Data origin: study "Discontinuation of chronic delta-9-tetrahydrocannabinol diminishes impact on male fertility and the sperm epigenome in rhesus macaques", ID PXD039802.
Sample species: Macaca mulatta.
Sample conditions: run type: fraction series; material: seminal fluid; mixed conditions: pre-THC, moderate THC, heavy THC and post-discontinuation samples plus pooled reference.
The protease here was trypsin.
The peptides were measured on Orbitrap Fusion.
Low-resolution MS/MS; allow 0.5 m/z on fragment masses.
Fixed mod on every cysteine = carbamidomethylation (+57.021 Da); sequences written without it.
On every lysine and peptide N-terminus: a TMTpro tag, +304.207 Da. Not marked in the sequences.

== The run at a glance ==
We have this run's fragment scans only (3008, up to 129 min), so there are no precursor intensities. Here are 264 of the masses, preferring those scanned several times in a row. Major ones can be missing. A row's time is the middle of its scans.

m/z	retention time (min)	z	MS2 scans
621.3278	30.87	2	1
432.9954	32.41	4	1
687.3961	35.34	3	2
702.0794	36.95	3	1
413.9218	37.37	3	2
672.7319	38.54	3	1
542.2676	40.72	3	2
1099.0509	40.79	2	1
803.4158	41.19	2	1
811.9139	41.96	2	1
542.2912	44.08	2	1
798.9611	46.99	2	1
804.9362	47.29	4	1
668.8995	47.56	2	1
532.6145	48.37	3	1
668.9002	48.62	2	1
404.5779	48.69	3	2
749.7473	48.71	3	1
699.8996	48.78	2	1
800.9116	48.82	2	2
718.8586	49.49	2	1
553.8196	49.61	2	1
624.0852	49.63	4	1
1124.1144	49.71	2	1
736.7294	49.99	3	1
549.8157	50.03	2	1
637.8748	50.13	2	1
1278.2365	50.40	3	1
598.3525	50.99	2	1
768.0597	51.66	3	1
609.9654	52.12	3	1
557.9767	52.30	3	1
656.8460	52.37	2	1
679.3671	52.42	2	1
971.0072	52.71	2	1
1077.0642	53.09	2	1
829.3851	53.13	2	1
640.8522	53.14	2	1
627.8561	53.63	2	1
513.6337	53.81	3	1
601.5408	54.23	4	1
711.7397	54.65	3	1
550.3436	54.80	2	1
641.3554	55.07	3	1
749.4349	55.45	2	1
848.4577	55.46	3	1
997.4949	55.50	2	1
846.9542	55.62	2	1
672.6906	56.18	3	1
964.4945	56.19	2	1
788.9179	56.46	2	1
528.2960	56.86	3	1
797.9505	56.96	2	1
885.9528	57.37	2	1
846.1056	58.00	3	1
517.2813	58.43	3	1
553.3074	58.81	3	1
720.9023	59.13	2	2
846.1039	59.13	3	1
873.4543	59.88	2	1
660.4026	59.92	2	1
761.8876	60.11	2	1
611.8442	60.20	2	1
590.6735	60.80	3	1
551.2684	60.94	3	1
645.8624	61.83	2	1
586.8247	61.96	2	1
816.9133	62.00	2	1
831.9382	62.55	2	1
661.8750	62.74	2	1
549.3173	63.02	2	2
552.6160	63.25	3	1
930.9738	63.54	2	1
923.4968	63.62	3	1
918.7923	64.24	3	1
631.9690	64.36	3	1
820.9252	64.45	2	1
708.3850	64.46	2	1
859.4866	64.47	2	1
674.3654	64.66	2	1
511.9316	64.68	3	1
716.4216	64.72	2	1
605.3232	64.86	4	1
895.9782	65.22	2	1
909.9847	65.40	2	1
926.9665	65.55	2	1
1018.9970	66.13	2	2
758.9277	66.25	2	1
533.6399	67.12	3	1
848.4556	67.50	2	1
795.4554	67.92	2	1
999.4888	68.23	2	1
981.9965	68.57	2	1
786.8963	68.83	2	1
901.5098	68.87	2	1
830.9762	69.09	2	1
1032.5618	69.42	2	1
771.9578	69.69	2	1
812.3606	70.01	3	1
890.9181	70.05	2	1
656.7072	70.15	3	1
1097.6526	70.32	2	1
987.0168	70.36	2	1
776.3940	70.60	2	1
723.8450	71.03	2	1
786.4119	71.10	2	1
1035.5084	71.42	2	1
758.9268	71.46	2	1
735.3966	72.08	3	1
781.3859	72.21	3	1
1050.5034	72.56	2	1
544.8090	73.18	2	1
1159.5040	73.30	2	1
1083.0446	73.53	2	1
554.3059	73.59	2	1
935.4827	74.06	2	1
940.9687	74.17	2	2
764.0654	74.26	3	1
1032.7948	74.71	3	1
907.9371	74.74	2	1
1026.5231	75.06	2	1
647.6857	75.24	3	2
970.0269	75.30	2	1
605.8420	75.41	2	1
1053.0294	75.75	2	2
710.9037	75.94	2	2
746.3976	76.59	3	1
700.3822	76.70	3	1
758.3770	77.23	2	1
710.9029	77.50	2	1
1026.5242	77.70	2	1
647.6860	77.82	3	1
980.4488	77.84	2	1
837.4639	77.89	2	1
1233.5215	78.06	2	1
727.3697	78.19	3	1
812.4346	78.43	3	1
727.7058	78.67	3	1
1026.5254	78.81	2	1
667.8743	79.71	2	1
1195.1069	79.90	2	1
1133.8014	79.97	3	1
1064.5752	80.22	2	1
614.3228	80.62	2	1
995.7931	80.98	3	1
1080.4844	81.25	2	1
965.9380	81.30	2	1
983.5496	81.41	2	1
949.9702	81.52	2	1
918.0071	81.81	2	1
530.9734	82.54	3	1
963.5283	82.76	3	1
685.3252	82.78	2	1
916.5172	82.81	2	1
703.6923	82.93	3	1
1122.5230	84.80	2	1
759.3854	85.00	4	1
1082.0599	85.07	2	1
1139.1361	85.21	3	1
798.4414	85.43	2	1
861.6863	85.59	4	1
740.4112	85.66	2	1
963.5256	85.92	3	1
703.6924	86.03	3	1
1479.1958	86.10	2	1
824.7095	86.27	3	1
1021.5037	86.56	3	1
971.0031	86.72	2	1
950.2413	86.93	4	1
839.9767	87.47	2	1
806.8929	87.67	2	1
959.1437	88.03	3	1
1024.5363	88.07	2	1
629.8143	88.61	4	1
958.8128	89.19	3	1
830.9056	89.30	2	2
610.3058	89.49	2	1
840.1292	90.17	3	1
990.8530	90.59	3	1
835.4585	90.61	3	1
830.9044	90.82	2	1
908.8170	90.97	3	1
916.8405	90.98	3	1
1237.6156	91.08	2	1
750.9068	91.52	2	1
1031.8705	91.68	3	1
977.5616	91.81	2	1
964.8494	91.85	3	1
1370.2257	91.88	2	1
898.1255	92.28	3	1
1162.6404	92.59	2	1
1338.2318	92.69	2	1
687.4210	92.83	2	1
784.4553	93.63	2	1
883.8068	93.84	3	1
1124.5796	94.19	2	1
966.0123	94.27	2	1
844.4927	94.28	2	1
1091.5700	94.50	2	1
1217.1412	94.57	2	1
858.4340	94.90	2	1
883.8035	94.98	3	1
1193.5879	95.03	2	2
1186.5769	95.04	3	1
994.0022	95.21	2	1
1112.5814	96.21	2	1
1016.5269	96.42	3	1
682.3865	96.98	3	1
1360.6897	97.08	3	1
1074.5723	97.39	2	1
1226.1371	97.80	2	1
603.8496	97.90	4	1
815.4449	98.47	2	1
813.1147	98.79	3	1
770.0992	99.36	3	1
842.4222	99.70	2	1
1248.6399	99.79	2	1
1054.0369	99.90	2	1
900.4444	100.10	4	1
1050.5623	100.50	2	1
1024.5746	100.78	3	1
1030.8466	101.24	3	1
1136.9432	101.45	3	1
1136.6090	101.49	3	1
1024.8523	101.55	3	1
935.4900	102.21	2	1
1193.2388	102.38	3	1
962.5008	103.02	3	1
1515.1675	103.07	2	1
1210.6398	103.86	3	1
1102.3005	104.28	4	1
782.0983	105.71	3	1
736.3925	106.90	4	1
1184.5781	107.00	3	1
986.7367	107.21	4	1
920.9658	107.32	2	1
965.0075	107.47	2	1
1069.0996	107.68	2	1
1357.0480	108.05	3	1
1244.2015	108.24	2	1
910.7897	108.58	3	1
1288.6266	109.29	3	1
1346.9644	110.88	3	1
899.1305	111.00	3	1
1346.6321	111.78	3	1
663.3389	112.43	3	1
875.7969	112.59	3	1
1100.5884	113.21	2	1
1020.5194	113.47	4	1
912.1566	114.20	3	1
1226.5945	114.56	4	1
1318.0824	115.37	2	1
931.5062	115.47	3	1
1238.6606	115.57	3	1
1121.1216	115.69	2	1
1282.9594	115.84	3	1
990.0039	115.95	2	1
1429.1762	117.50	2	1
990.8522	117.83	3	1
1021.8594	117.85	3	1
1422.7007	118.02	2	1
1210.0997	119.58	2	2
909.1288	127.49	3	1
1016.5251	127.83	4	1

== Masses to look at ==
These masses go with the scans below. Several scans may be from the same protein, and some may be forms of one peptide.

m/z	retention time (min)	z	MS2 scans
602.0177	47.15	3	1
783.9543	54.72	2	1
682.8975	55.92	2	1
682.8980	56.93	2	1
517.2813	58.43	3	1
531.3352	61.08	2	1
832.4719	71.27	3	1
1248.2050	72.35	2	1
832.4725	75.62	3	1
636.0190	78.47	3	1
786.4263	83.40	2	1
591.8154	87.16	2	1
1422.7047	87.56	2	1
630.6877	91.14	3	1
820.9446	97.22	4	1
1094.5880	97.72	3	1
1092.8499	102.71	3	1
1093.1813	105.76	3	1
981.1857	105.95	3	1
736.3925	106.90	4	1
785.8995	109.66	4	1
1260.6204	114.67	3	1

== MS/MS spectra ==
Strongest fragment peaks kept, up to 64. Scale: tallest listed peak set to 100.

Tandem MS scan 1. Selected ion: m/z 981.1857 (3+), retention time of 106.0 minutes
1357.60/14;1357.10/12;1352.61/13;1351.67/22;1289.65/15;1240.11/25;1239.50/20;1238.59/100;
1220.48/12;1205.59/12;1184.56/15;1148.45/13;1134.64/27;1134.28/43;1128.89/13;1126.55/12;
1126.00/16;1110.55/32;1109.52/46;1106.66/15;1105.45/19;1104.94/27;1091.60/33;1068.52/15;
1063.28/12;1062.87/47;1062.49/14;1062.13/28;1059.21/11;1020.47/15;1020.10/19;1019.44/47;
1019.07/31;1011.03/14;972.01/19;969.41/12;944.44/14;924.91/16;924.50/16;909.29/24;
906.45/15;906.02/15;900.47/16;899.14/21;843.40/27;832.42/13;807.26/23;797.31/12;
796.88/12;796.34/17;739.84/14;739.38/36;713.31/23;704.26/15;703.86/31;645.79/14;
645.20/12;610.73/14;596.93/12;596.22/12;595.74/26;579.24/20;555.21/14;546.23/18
Interpreted peaks:
- 713.31: y(6)
- 1109.52: y(10)
- 555.21: y(10)^2+
- 1238.59: y(11) +E
- 1351.67: y(12) +I
- 796.88: y(15)^2+ +GAL
- 843.40: b(5)
- 944.44: b(6) +T
- 1091.60: b(7) +F
- 703.86: b(10)^2+ +EEG
- 739.38: b(11)^2+ +A
- 1110.55: y(10) isotope
- 1239.50: y(11) isotope
- 1352.61: y(12) isotope
Best hit: LPDNVTFEEGALIEPLSVGIHACR, probability 0.90

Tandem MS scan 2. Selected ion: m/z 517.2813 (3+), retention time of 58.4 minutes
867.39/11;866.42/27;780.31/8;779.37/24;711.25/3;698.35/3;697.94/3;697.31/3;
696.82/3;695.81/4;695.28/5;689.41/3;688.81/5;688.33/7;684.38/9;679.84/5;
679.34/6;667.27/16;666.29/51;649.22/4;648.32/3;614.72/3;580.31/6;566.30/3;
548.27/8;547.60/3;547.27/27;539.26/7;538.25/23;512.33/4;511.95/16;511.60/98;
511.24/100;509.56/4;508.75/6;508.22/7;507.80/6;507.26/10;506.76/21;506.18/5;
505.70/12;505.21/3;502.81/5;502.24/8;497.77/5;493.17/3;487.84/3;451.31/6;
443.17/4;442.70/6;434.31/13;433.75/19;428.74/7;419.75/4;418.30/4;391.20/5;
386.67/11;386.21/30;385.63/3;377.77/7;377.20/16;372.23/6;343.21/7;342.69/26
Interpreted peaks:
- 391.20: y(3) +SER
- 538.25: y(4) +F
- 666.29: y(5) +Q
- 779.37: y(6) +I
- 866.42: y(7) +S
- 502.24: y(8)^2+ +H
- 418.30: b(1) +L
- 547.27: b(2) +E
- 684.38: b(3) +H
- 342.69: b(3)^2+
- 386.21: b(4)^2+ +S
- 442.70: b(5)^2+ +I
- 506.76: b(6)^2+ +Q
- 580.31: b(7)^2+ +F
- 688.33: b(9)^2+ +SE
- 433.75: y(7)^2+ or b(5)-H2O^2+
- 511.24: precursor-H2O^3+
- 539.26: y(4) isotope
- 667.27: y(5) isotope
- 780.31: y(6) isotope
- 867.39: y(7) isotope
Best hit: LEHSIQFSER, probability 0.99

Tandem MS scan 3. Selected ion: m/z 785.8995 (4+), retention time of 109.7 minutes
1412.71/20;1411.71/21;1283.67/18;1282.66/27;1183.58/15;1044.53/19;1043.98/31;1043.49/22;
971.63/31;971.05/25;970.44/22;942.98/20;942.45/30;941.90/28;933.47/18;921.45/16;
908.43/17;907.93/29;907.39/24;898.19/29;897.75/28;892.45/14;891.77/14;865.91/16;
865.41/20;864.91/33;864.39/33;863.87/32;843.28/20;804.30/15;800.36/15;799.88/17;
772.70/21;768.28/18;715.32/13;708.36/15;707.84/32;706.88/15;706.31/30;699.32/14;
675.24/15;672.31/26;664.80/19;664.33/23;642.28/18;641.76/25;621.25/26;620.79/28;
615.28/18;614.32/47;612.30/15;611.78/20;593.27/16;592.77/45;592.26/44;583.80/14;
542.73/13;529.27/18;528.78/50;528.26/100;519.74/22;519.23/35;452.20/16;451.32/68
Interpreted peaks:
- 451.32: y(1) +K
- 614.32: y(2) +Y
- 715.32: y(3) +T
- 528.26: y(6)^2+ +PEN
- 620.79: y(8)^2+ +GQ
- 664.33: y(9)^2+ +S
- 707.84: y(10)^2+ +S
- 672.31: b(3) +GFY
- 1282.66: b(9)
- 1411.71: b(10) +E
- 799.88: b(11)^2+ +W
- 864.39: b(12)^2+ +E
- 907.93: b(13)^2+ +S
- 1043.98: b(16)^2+ +SGQ
- 941.90: b(14)-H2O^2+
- 592.26: y(7)^2+ or b(8)^2+
- 970.44: b(15)-H2O^2+ or y(14)-H2O^2+
- 1183.58: y(7) or b(8)
- 452.20: y(1) isotope
- 615.28: y(2) isotope
- 1283.67: b(9) isotope
- 1412.71: b(10) isotope
Best hit: GFYPSDIVVEWESSGQPENTYK, probability 0.99

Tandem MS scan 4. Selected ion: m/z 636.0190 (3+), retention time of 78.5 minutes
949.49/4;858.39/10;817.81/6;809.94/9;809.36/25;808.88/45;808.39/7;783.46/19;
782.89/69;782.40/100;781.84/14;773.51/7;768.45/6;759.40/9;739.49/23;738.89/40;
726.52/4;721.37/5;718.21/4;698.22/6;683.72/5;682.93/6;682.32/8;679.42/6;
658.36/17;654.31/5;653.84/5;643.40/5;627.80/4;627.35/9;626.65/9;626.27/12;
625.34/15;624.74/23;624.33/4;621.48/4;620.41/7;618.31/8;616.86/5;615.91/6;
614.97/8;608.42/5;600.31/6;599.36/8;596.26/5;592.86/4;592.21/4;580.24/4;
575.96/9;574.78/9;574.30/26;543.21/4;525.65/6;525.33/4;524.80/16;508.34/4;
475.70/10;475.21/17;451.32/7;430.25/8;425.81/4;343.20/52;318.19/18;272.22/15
Interpreted peaks:
- 272.22: y(2) +PR
- 343.20: y(3) +A
- 430.25: y(4) +S
- 543.21: y(5) +L
- 658.36: y(6) +D
- 759.40: y(7) +T
- 858.39: y(8) +V
- 592.86: y(11)^2+ +QVV
- 580.24: b(3) +AM(ox)G
- 949.49: b(7)
- 524.80: b(8)^2+ +V
- 574.30: b(9)^2+ +V
- 624.74: b(10)^2+ +T
- 682.32: b(11)^2+ +D
- 738.89: b(12)^2+ +L
- 782.40: b(13)^2+ +S
- 808.88: b(14)-H2O^2+
Best hit: AM(ox)GAAQVVVTDLSAPR, probability 0.90

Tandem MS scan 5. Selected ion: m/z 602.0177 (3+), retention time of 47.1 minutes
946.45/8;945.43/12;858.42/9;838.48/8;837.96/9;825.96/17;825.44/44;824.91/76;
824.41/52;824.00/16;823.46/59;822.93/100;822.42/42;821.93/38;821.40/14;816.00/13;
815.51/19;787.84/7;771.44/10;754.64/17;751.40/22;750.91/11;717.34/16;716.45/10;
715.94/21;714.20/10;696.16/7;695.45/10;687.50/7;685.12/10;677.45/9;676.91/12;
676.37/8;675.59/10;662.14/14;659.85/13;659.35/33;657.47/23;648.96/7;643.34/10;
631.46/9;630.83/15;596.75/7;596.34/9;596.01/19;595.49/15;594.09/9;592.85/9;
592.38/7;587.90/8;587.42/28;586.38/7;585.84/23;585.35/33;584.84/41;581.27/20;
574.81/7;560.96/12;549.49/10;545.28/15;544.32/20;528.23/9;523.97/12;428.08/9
Interpreted peaks:
- 544.32: y(5)
- 643.34: y(6) +V
- 771.44: y(8) +GA
- 858.42: y(9) +S
- 945.43: y(10) +S
- 581.27: b(9)^2+
- 630.83: b(10)^2+ +V
- 715.94: b(12)^2+ +GL
- 751.40: b(13)^2+ +A
- 815.51: b(14)^2+ +Q
- 659.35: b(3) or b(11)^2+
Best hit: TRPTVSSGAVGLAQR, probability 0.99

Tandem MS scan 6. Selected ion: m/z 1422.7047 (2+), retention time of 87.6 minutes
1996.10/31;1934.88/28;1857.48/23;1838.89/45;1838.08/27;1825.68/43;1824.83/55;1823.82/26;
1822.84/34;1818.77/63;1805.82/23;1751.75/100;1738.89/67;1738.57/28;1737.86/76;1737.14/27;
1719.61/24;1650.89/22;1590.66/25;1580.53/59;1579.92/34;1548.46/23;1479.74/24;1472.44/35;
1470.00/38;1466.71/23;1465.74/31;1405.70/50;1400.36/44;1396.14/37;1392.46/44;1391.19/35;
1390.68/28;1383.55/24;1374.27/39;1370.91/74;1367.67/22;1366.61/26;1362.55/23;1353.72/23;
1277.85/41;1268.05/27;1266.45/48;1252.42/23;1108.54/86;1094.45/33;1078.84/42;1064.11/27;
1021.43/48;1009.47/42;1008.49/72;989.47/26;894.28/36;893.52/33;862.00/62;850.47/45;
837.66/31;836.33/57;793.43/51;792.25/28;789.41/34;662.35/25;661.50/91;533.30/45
Interpreted peaks: none
Best hit: unassigned

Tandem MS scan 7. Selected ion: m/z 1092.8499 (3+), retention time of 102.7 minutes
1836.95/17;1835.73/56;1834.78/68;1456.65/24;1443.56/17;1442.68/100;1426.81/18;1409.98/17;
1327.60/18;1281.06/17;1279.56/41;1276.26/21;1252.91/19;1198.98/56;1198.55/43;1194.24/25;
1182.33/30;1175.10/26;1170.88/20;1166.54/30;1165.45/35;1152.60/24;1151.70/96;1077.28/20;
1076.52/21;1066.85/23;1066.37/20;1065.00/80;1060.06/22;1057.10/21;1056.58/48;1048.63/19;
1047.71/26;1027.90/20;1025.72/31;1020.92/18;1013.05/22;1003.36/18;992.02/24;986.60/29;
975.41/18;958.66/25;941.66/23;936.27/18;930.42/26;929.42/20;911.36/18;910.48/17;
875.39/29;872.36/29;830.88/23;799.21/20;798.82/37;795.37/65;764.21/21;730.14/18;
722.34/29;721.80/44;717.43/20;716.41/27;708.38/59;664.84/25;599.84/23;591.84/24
Interpreted peaks:
- 708.38: y(3) +PCK
- 795.37: y(4) +S
- 910.48: y(5) +D
- 1182.33: y(8) +TGN
- 591.84: y(8)^2+
- 1442.68: y(10) +PY
- 721.80: y(10)^2+
- 875.39: y(12)^2+ +CF
- 975.41: y(14)^2+ +EA
- 929.42: b(5)
- 986.60: b(6) +G
- 1198.55: b(8) +LV
- 1456.65: b(10) +EE
- 1834.78: b(13) +ACF
- 1276.26: b(20)-H2O^2+
- 764.21: b(11)^2+ or b(4)-H2O
- 911.36: b(5)-H2O or y(13)^2+
- 1327.60: b(9) or y(9)-H2O
- 1443.56: y(10) isotope
- 1835.73: b(13) isotope
Best hit: YAQDFGLVEEACFPYTGNDSPCK, probability 0.99

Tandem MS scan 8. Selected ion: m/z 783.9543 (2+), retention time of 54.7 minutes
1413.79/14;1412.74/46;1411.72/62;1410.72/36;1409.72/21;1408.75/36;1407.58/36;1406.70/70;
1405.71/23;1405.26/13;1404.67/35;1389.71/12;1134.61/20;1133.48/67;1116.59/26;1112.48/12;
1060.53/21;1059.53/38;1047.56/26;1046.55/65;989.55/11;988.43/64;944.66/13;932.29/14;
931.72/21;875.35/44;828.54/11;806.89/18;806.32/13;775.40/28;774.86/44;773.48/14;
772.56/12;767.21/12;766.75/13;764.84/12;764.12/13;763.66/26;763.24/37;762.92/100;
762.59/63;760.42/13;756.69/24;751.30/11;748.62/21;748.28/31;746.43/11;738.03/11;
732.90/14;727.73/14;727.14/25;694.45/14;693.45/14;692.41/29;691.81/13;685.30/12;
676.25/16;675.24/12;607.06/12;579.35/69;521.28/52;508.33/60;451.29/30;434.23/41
Interpreted peaks:
- 451.29: y(1) +K
- 508.33: y(2) +G
- 579.35: y(3) +A
- 692.41: y(4) +I
- 1046.55: y(7) +PQE
- 1133.48: y(8) +S
- 434.23: b(1) +E
- 521.28: b(2) +S
- 746.43: b(4) +PQ
- 875.35: b(5) +E
- 988.43: b(6) +I
- 1059.53: b(7) +A
- 1116.59: b(8) +G
- 774.86: precursor-H2O^2+
- 693.45: y(4) isotope
- 989.55: b(6) isotope
- 1047.56: y(7) isotope
- 1060.53: b(7) isotope
- 1134.61: y(8) isotope
Best hit: ESPQEIAGK, probability 0.99

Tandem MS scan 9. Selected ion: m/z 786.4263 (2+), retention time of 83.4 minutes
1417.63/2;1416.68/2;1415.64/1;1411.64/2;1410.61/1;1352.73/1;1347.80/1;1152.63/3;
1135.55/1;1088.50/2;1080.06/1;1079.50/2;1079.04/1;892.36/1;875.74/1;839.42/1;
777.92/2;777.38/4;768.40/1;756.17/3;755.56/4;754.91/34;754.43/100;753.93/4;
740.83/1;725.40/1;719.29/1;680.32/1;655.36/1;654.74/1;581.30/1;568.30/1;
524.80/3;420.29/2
Interpreted peaks:
- 1152.63: y(9)
- 777.38: precursor-H2O^2+
Best hit: DLM(ox)VLNEVYR, probability 0.90

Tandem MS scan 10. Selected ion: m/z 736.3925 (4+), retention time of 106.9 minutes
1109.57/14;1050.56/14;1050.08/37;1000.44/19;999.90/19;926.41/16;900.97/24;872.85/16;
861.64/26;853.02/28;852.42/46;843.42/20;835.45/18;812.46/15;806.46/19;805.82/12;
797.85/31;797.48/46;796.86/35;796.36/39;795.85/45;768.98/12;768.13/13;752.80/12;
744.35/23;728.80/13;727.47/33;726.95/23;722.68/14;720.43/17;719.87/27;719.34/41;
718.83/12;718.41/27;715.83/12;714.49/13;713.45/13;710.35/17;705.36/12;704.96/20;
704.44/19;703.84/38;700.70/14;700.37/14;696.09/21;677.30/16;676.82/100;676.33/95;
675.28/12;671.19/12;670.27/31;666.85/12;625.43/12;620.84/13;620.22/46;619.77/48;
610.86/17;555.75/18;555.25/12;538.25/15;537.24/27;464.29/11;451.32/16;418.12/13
Interpreted peaks:
- 713.45: y(6)
- 812.46: y(7) +V
- 1109.57: y(10) +PLS
- 619.77: y(11)^2+ +E
- 676.82: y(12)^2+ +I
- 861.64: y(16)^2+
- 999.90: y(18)^2+ +FE
- 1050.08: y(19)^2+ +T
- 744.35: b(4)
- 843.42: b(5) +V
- 795.85: b(12)^2+
- 852.42: b(13)^2+ +I
Best hit: LPDNVTFEEGALIEPLSVGIHACR selected as M+1, probability 0.99

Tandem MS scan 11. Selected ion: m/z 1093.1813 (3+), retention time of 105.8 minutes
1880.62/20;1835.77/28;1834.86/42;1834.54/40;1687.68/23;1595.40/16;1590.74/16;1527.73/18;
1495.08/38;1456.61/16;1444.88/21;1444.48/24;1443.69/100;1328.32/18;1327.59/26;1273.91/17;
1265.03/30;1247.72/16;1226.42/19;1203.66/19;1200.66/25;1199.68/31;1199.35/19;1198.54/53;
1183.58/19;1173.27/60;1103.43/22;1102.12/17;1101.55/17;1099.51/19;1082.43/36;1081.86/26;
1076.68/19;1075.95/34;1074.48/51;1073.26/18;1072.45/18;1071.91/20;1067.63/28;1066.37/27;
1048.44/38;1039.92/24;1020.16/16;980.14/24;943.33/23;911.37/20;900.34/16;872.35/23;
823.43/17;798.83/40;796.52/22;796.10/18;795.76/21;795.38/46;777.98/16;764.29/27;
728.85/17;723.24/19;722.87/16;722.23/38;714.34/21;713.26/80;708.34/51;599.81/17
Against scan 7, the neutral mass is about 0.99 Da heavier. The peaks in common include scan 7's b(8), b(10), b(13), y(3), y(4) and y(10)^2+.
Interpreted peaks:
- 708.34: y(3) +PCK
- 795.38: y(4) +S
- 1082.43: y(7) +GN(deam)D
- 1183.58: y(8) +T
- 1443.69: y(10) +PY
- 722.23: y(10)^2+
- 1590.74: y(11) +F
- 795.76: y(11)^2+
- 1099.51: b(7)
- 1198.54: b(8) +V
- 599.81: b(8)^2+
- 1327.59: b(9) +E
- 1456.61: b(10) +E
- 728.85: b(10)^2+
- 1527.73: b(11) +A
- 1687.68: b(12) +C
- 1834.86: b(13) +F
- 1048.44: b(15)^2+ +PY
- 764.29: b(4)-H2O or b(11)^2+
- 911.37: y(13)^2+ or b(5)-H2O
- 1199.35: b(8) isotope
- 1835.77: b(13) isotope
Best hit: YAQDFGLVEEACFPYTGN(deam)DSPCK, probability 0.90

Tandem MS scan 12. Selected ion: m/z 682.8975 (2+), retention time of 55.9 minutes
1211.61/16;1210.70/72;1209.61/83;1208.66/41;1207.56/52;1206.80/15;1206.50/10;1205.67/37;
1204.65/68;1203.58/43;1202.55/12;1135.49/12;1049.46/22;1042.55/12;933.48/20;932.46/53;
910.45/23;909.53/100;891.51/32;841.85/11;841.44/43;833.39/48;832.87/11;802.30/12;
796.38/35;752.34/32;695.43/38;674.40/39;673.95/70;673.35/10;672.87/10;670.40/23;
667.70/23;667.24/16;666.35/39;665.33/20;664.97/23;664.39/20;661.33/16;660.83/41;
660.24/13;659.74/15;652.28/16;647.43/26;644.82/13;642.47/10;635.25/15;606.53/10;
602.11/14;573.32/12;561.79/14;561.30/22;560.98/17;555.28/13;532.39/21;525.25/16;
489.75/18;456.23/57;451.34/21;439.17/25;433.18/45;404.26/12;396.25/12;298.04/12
Interpreted peaks:
- 456.23: y(4)
- 670.40: y(6) +TL
- 833.39: y(7) +Y
- 932.46: y(8) +V
- 433.18: b(1) +Q
- 532.39: b(2) +V
- 695.43: b(3) +Y
- 796.38: b(4) +T
- 909.53: b(5) +L
- 439.17: y(4)-NH3
- 891.51: b(5)-H2O
- 673.95: precursor-H2O^2+
- 910.45: b(5) isotope
- 933.48: y(8) isotope
Best hit: QVYTLPPSR, probability 0.99

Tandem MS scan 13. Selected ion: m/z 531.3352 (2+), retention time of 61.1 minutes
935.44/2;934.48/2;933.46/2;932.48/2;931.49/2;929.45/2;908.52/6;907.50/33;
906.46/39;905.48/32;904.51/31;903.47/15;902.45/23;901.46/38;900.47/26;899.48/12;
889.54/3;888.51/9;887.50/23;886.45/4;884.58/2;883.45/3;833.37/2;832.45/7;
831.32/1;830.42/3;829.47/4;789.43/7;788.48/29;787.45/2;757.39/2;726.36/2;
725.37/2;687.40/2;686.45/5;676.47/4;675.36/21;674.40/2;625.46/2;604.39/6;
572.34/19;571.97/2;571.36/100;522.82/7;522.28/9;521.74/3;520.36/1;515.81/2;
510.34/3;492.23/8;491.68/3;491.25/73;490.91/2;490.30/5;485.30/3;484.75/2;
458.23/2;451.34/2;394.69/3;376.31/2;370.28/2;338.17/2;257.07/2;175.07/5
Interpreted peaks:
- 175.07: y(1) +R
- 458.23: y(4) +ALV
- 571.36: y(5) +I
- 686.45: y(6) +D
- 376.31: b(1) +A
- 491.25: b(2) +D
- 604.39: b(3) +I
- 675.36: b(4) +A
- 788.48: b(5) +L
- 887.50: b(6) +V
- 522.28: precursor-H2O^2+
- 676.47: b(4) isotope
- 687.40: y(6) isotope
- 789.43: b(5) isotope
- 888.51: b(6) isotope
Best hit: ADIALVR, probability 0.99

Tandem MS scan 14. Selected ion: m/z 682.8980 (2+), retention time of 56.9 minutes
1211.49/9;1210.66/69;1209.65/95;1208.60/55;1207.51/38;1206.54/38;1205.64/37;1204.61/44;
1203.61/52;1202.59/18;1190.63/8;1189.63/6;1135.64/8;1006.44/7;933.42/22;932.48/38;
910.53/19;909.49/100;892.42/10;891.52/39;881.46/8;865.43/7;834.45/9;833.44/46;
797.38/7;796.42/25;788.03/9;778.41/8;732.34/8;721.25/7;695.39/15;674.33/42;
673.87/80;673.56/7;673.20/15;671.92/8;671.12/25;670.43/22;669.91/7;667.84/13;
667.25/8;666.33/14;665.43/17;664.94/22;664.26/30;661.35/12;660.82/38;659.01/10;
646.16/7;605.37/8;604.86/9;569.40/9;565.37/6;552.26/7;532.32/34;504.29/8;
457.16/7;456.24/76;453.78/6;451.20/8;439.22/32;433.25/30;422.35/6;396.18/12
Same precursor as scan 12. Recurring here: that scan's b(2), b(3), b(4), b(5), y(4), y(6), y(7) and y(8).
Interpreted peaks:
- 456.24: y(4)
- 569.40: y(5) +L
- 670.43: y(6) +T
- 833.44: y(7) +Y
- 932.48: y(8) +V
- 433.25: b(1) +Q
- 532.32: b(2) +V
- 695.39: b(3) +Y
- 796.42: b(4) +T
- 909.49: b(5) +L
- 1006.44: b(6) +P
- 1190.63: b(8) +PS
- 552.26: y(5)-NH3
- 778.41: b(4)-H2O
- 891.52: b(5)-H2O
- 504.29: a(2)
- 673.87: precursor-H2O^2+
- 457.16: y(4) isotope
- 797.38: b(4) isotope
- 834.45: y(7) isotope
- 892.42: b(5)-H2O isotope
- 910.53: b(5) isotope
- 933.42: y(8) isotope
Best hit: QVYTLPPSR, probability 0.99

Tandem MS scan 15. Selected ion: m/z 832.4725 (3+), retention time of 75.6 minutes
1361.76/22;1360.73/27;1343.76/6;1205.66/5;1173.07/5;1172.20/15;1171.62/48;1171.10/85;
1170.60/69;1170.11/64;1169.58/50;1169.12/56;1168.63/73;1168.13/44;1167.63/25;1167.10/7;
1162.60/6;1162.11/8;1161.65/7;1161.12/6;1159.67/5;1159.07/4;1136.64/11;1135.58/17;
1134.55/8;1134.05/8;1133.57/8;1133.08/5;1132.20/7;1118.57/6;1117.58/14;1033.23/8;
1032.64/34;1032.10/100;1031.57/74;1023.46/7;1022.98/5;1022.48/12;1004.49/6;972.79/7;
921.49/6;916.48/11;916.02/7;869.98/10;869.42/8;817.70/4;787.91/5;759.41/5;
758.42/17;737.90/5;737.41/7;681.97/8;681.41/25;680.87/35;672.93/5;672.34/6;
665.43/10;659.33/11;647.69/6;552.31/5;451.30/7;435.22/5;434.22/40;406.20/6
Interpreted peaks:
- 451.30: y(1) +K
- 552.31: y(2) +T
- 665.43: y(3) +L
- 1360.73: y(9)
- 680.87: y(9)^2+
- 737.41: y(10)^2+ +L
- 787.91: y(11)^2+ +T
- 869.98: y(12)^2+ +Y
- 1031.57: y(15)^2+ +PQV
- 434.22: b(1) +E
- 659.33: b(3) +PQ
- 758.42: b(4) +V
- 921.49: b(5) +Y
- 1022.48: b(6) +T
- 1135.58: b(7) +L
- 916.48: b(13)^2+
- 1343.76: y(9)-NH3
- 1004.49: b(6)-H2O
- 1117.58: b(7)-H2O
- 406.20: a(1)
- 435.22: b(1) isotope
- 759.41: b(4) isotope
- 1136.64: b(7) isotope
- 1361.76: y(9) isotope
Best hit: EPQVYTLPPSREELTK, probability 0.99

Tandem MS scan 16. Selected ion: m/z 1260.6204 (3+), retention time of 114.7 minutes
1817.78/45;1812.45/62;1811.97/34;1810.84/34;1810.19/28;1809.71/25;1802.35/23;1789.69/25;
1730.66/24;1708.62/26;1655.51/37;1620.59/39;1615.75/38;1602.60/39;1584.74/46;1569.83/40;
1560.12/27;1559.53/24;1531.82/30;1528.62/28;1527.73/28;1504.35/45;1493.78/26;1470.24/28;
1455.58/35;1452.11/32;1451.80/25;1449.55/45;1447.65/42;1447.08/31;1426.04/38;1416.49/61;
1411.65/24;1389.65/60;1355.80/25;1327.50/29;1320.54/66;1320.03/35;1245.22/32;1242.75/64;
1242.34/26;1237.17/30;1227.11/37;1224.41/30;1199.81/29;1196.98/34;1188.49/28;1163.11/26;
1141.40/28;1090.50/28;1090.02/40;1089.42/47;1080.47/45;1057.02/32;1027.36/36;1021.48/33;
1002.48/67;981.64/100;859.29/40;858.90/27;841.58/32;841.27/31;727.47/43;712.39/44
Interpreted peaks:
- 841.58: y(7)
- 1027.36: y(9) +AD
- 1455.58: y(13)
- 1602.60: y(14) +F
- 1560.12: y(24)^2+
- 712.39: b(8)^2+
- 858.90: b(10)^2+ +YE
- 981.64: b(12)^2+ +MD
- 1089.42: b(14)^2+ +SE
- 1163.11: b(15)^2+ +F
- 1320.54: b(18)^2+ +EGE
- 1470.24: b(21)^2+ +LAD
- 1527.73: b(22)^2+ +D
- 1584.74: b(23)^2+ +L
Best hit: GSLVKDSQYEMDSEFEGELADDLAGFYR, probability 0.90

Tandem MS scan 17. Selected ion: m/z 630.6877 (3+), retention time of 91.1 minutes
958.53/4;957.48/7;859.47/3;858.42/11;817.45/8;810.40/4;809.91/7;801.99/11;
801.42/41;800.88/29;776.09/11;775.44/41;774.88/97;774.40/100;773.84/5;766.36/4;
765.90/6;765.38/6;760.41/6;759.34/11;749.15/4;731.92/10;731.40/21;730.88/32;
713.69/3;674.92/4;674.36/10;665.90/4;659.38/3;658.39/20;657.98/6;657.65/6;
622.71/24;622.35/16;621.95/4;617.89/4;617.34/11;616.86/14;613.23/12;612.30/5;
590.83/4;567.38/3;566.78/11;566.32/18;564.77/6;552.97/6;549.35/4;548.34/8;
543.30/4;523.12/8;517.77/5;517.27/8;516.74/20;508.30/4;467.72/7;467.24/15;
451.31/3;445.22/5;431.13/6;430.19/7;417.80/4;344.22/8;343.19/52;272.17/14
Compared with scan 4, the neutral mass is about 15.99 Da lighter. The peaks in common include scan 4's y(2), y(3), y(4), y(5), y(6), y(7) and y(8). Shifted by that mass, divided by the ion's charge: that scan's b(8)^2+ to 516.74, b(9)^2+ to 566.32, b(10)^2+ to 616.86, b(11)^2+ to 674.36, b(12)^2+ to 730.88.
Interpreted peaks:
- 272.17: y(2) +PR
- 343.19: y(3) +A
- 430.19: y(4) +S
- 543.30: y(5) +L
- 658.39: y(6) +D
- 759.34: y(7) +T
- 858.42: y(8) +V
- 957.48: y(9) +V
- 467.24: b(7)^2+
- 516.74: b(8)^2+ +V
- 566.32: b(9)^2+ +V
- 616.86: b(10)^2+ +T
- 674.36: b(11)^2+ +D
- 730.88: b(12)^2+ +L
- 774.40: b(13)^2+ +S
- 809.91: b(14)^2+ +A
- 817.45: b(6)-NH3
- 800.88: b(14)-H2O^2+
- 659.38: y(6) isotope
- 760.41: y(7) isotope
- 859.47: y(8) isotope
- 958.53: y(9) isotope
Best hit: AMGAAQVVVTDLSAPR, probability 0.90

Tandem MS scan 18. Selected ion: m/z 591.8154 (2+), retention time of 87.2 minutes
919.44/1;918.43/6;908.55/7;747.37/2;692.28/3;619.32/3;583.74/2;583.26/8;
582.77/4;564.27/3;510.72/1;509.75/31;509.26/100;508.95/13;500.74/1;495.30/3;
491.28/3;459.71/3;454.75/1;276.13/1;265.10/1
Interpreted peaks:
- 265.10: y(2) +VF
- 564.27: y(5) +QGN
- 692.28: y(6) +Q
- 491.28: b(1) +W
- 619.32: b(2) +Q
- 747.37: b(3) +Q
- 918.43: b(5) +GN
- 582.77: precursor-H2O^2+
- 919.44: b(5) isotope
Best hit: WQQGNVF, probability 0.75

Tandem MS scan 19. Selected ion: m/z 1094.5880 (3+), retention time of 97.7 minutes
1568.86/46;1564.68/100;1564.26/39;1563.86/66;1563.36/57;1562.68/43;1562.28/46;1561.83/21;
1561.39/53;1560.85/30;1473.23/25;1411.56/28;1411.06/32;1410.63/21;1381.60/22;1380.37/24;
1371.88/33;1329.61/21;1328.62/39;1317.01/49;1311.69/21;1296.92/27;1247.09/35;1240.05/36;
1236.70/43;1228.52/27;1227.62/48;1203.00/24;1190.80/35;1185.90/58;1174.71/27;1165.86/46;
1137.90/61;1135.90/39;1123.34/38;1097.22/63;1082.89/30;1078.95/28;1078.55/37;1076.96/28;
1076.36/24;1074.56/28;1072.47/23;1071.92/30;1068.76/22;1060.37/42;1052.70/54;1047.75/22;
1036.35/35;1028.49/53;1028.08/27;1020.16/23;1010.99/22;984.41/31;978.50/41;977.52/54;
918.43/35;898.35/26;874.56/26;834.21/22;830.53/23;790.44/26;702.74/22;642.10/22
Interpreted peaks:
- 1028.49: y(8)
- 977.52: y(16)^2+
- 1411.06: y(25)^2+
- 790.44: b(6)
- 984.41: b(8) +PP
- 1028.08: b(17)^2+
- 1076.96: b(18)^2+ +P
- 1036.35: b(26)^3+
Best hit: GVGGSQPPDIDRTELVEPTEYLVVHLR selected as M+1, probability 0.45

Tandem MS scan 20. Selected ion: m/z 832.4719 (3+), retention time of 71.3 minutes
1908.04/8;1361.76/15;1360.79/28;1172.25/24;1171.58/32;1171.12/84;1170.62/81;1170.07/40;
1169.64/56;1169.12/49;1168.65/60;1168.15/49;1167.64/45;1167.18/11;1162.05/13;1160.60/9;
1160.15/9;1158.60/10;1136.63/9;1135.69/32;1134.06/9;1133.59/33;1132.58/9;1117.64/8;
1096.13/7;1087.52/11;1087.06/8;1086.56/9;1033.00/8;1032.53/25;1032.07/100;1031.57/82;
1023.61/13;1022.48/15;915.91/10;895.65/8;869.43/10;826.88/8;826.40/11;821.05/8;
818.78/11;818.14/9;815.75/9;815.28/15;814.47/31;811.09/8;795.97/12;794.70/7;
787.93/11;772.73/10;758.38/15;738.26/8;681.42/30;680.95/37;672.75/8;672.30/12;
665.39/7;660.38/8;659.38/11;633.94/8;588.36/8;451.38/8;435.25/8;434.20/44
Same precursor as scan 15, but 4 min earlier. The peaks in common include scan 15's b(6), b(7), y(1), y(3), y(9), y(9)^2+, y(11)^2+ and y(15)^2+.
Interpreted peaks:
- 451.38: y(1) +K
- 665.39: y(3) +LT
- 1360.79: y(9)
- 680.95: y(9)^2+
- 787.93: y(11)^2+ +TL
- 869.43: y(12)^2+ +Y
- 1032.07: y(15)^2+ +PQV
- 434.20: b(1) +E
- 659.38: b(3) +PQ
- 758.38: b(4) +V
- 1022.48: b(6) +YT
- 1135.69: b(7) +L
- 915.91: b(13)^2+
- 1117.64: b(7)-H2O
- 672.30: y(9)-NH3^2+ or y(9)-H2O^2+
- 826.40: precursor-H2O^3+
- 435.25: b(1) isotope
- 1136.63: b(7) isotope
- 1361.76: y(9) isotope
Best hit: EPQVYTLPPSREELTK, probability 0.99

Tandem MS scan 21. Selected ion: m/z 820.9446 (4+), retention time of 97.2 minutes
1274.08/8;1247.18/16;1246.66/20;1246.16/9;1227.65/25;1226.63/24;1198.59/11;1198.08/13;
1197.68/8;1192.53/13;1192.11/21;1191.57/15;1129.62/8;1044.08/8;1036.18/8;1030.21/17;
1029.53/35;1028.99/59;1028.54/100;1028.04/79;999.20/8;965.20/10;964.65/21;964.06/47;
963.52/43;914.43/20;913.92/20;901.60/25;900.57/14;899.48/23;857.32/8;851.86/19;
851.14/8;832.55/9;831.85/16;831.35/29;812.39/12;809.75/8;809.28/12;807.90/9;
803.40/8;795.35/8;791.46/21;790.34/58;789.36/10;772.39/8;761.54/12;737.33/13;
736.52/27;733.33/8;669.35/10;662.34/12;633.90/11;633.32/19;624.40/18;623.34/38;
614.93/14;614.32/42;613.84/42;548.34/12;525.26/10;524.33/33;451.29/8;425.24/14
Interpreted peaks:
- 425.24: y(3) +HLR
- 524.33: y(4) +V
- 623.34: y(5) +V
- 736.52: y(6) +L
- 899.48: y(7) +Y
- 1028.54: y(8) +E
- 1129.62: y(9) +T
- 1226.63: y(10) +P
- 614.32: y(10)^2+
- 1198.08: y(20)^2+
- 1246.66: y(21)^2+ +P
- 662.34: b(5)
- 790.34: b(6) +Q
- 857.32: b(14)^2+
- 913.92: b(15)^2+ +L
- 963.52: b(16)^2+ +V
- 1028.04: b(17)^2+ +E
- 1192.11: b(20)^2+ +PTE
- 772.39: b(6)-H2O
- 733.33: b(12)-H2O^2+
- 525.26: y(4) isotope
- 624.40: y(5) isotope
- 737.33: y(6) isotope
- 791.46: b(6) isotope
- 900.57: y(7) isotope
Best hit: GVGGSQPPDIDRTELVEPTEYLVVHLR, probability 0.99

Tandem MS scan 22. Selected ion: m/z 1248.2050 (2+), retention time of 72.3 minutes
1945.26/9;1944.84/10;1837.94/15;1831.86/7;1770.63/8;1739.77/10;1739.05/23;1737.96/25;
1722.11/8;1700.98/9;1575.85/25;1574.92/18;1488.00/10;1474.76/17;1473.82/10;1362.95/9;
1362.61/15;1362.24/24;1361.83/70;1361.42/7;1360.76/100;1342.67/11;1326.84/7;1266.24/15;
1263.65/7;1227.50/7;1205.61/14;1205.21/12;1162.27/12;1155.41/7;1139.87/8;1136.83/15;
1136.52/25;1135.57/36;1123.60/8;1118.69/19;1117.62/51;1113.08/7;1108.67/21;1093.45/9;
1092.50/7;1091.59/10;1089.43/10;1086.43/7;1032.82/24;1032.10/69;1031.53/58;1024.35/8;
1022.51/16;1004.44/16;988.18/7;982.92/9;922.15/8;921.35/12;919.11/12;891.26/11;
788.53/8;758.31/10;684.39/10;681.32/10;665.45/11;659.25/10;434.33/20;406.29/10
Same neutral mass as scan 15, in a different charge state, but 3 min earlier. The peaks in common include scan 15's b(3), b(4), b(5), b(6), b(7), y(3), y(9) and y(15)^2+.
Interpreted peaks:
- 665.45: y(3) +LTK
- 1263.65: y(8)
- 1360.76: y(9) +P
- 1473.82: y(10) +L
- 1574.92: y(11) +T
- 1737.96: y(12) +Y
- 919.11: y(13)^2+ +V
- 1031.53: y(15)^2+ +PQ
- 659.25: b(3) +EPQ
- 758.31: b(4) +V
- 921.35: b(5) +Y
- 1022.51: b(6) +T
- 1135.57: b(7) +L
- 1342.67: y(9)-H2O
- 1004.44: b(6)-H2O
- 1117.62: b(7)-H2O
- 406.29: a(1)
- 434.33: b(1) or y(1)-NH3
- 1118.69: b(7)-H2O isotope
- 1136.52: b(7) isotope
- 1739.05: y(12) isotope
Best hit: EPQVYTLPPSREELTK, probability 0.99

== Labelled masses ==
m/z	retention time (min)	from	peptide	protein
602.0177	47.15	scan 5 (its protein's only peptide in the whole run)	TRPTVSSGAVGLAQR	ACADM (rests on one peptide)
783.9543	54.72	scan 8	ESPQEIAGK	SORD
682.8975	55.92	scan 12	QVYTLPPSR	IGHG1
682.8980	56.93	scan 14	QVYTLPPSR	IGHG1
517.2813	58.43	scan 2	LEHSIQFSER	PRSS22
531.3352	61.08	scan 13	ADIALVR	PRSS22
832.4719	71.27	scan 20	EPQVYTLPPSREELTK	IGHG1
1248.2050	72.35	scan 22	EPQVYTLPPSREELTK	IGHG1
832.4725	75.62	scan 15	EPQVYTLPPSREELTK	IGHG1
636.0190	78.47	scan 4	AM(ox)GAAQVVVTDLSAPR	SORD
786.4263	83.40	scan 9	DLM(ox)VLNEVYR	ANPEP
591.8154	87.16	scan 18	WQQGNVF (uncertain)	IGHG1, if the peptide is right
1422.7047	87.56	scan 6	no label	-
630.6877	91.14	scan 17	AMGAAQVVVTDLSAPR	SORD
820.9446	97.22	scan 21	GVGGSQPPDIDRTELVEPTEYLVVHLR	ANPEP
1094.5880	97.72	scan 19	GVGGSQPPDIDRTELVEPTEYLVVHLR selected as M+1 (only a guess)	ANPEP, if the peptide is right
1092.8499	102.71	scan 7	YAQDFGLVEEACFPYTGNDSPCK	CTSC
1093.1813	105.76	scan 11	YAQDFGLVEEACFPYTGN(deam)DSPCK	CTSC
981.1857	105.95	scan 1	LPDNVTFEEGALIEPLSVGIHACR	SORD
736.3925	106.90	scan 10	LPDNVTFEEGALIEPLSVGIHACR selected as M+1	SORD
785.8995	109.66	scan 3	GFYPSDIVVEWESSGQPENTYK	IGHG1
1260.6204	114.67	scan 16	GSLVKDSQYEMDSEFEGELADDLAGFYR	ANPEP

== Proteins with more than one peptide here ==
- Scans 1, 4, 8, 10 and 17: 3 peptides of Sorbitol dehydrogenase (SORD, F6XVN0). These scans cover residues 143-166, 194-209 and 227-235 of its 357 residues.
- Scans 2 and 13: 2 peptides of Serine protease 22 (PRSS22, A0A1D5R5A4). These scans cover residues 246-262 of its 423 residues.
- Scans 3, 12, 14, 15, 20 and 22: 3 peptides of IGHG1*03 (IGHG1, A0AA48P936). These scans cover residues 230-245 and 256-277 of its 332 residues. Scan 18 may belong here too.
- Scans 9, 16 and 21: 3 peptides of Aminopeptidase (ANPEP, F6VKN1). These scans cover residues 142-196 and 432-441 of its 966 residues. Scan 19 may belong here too.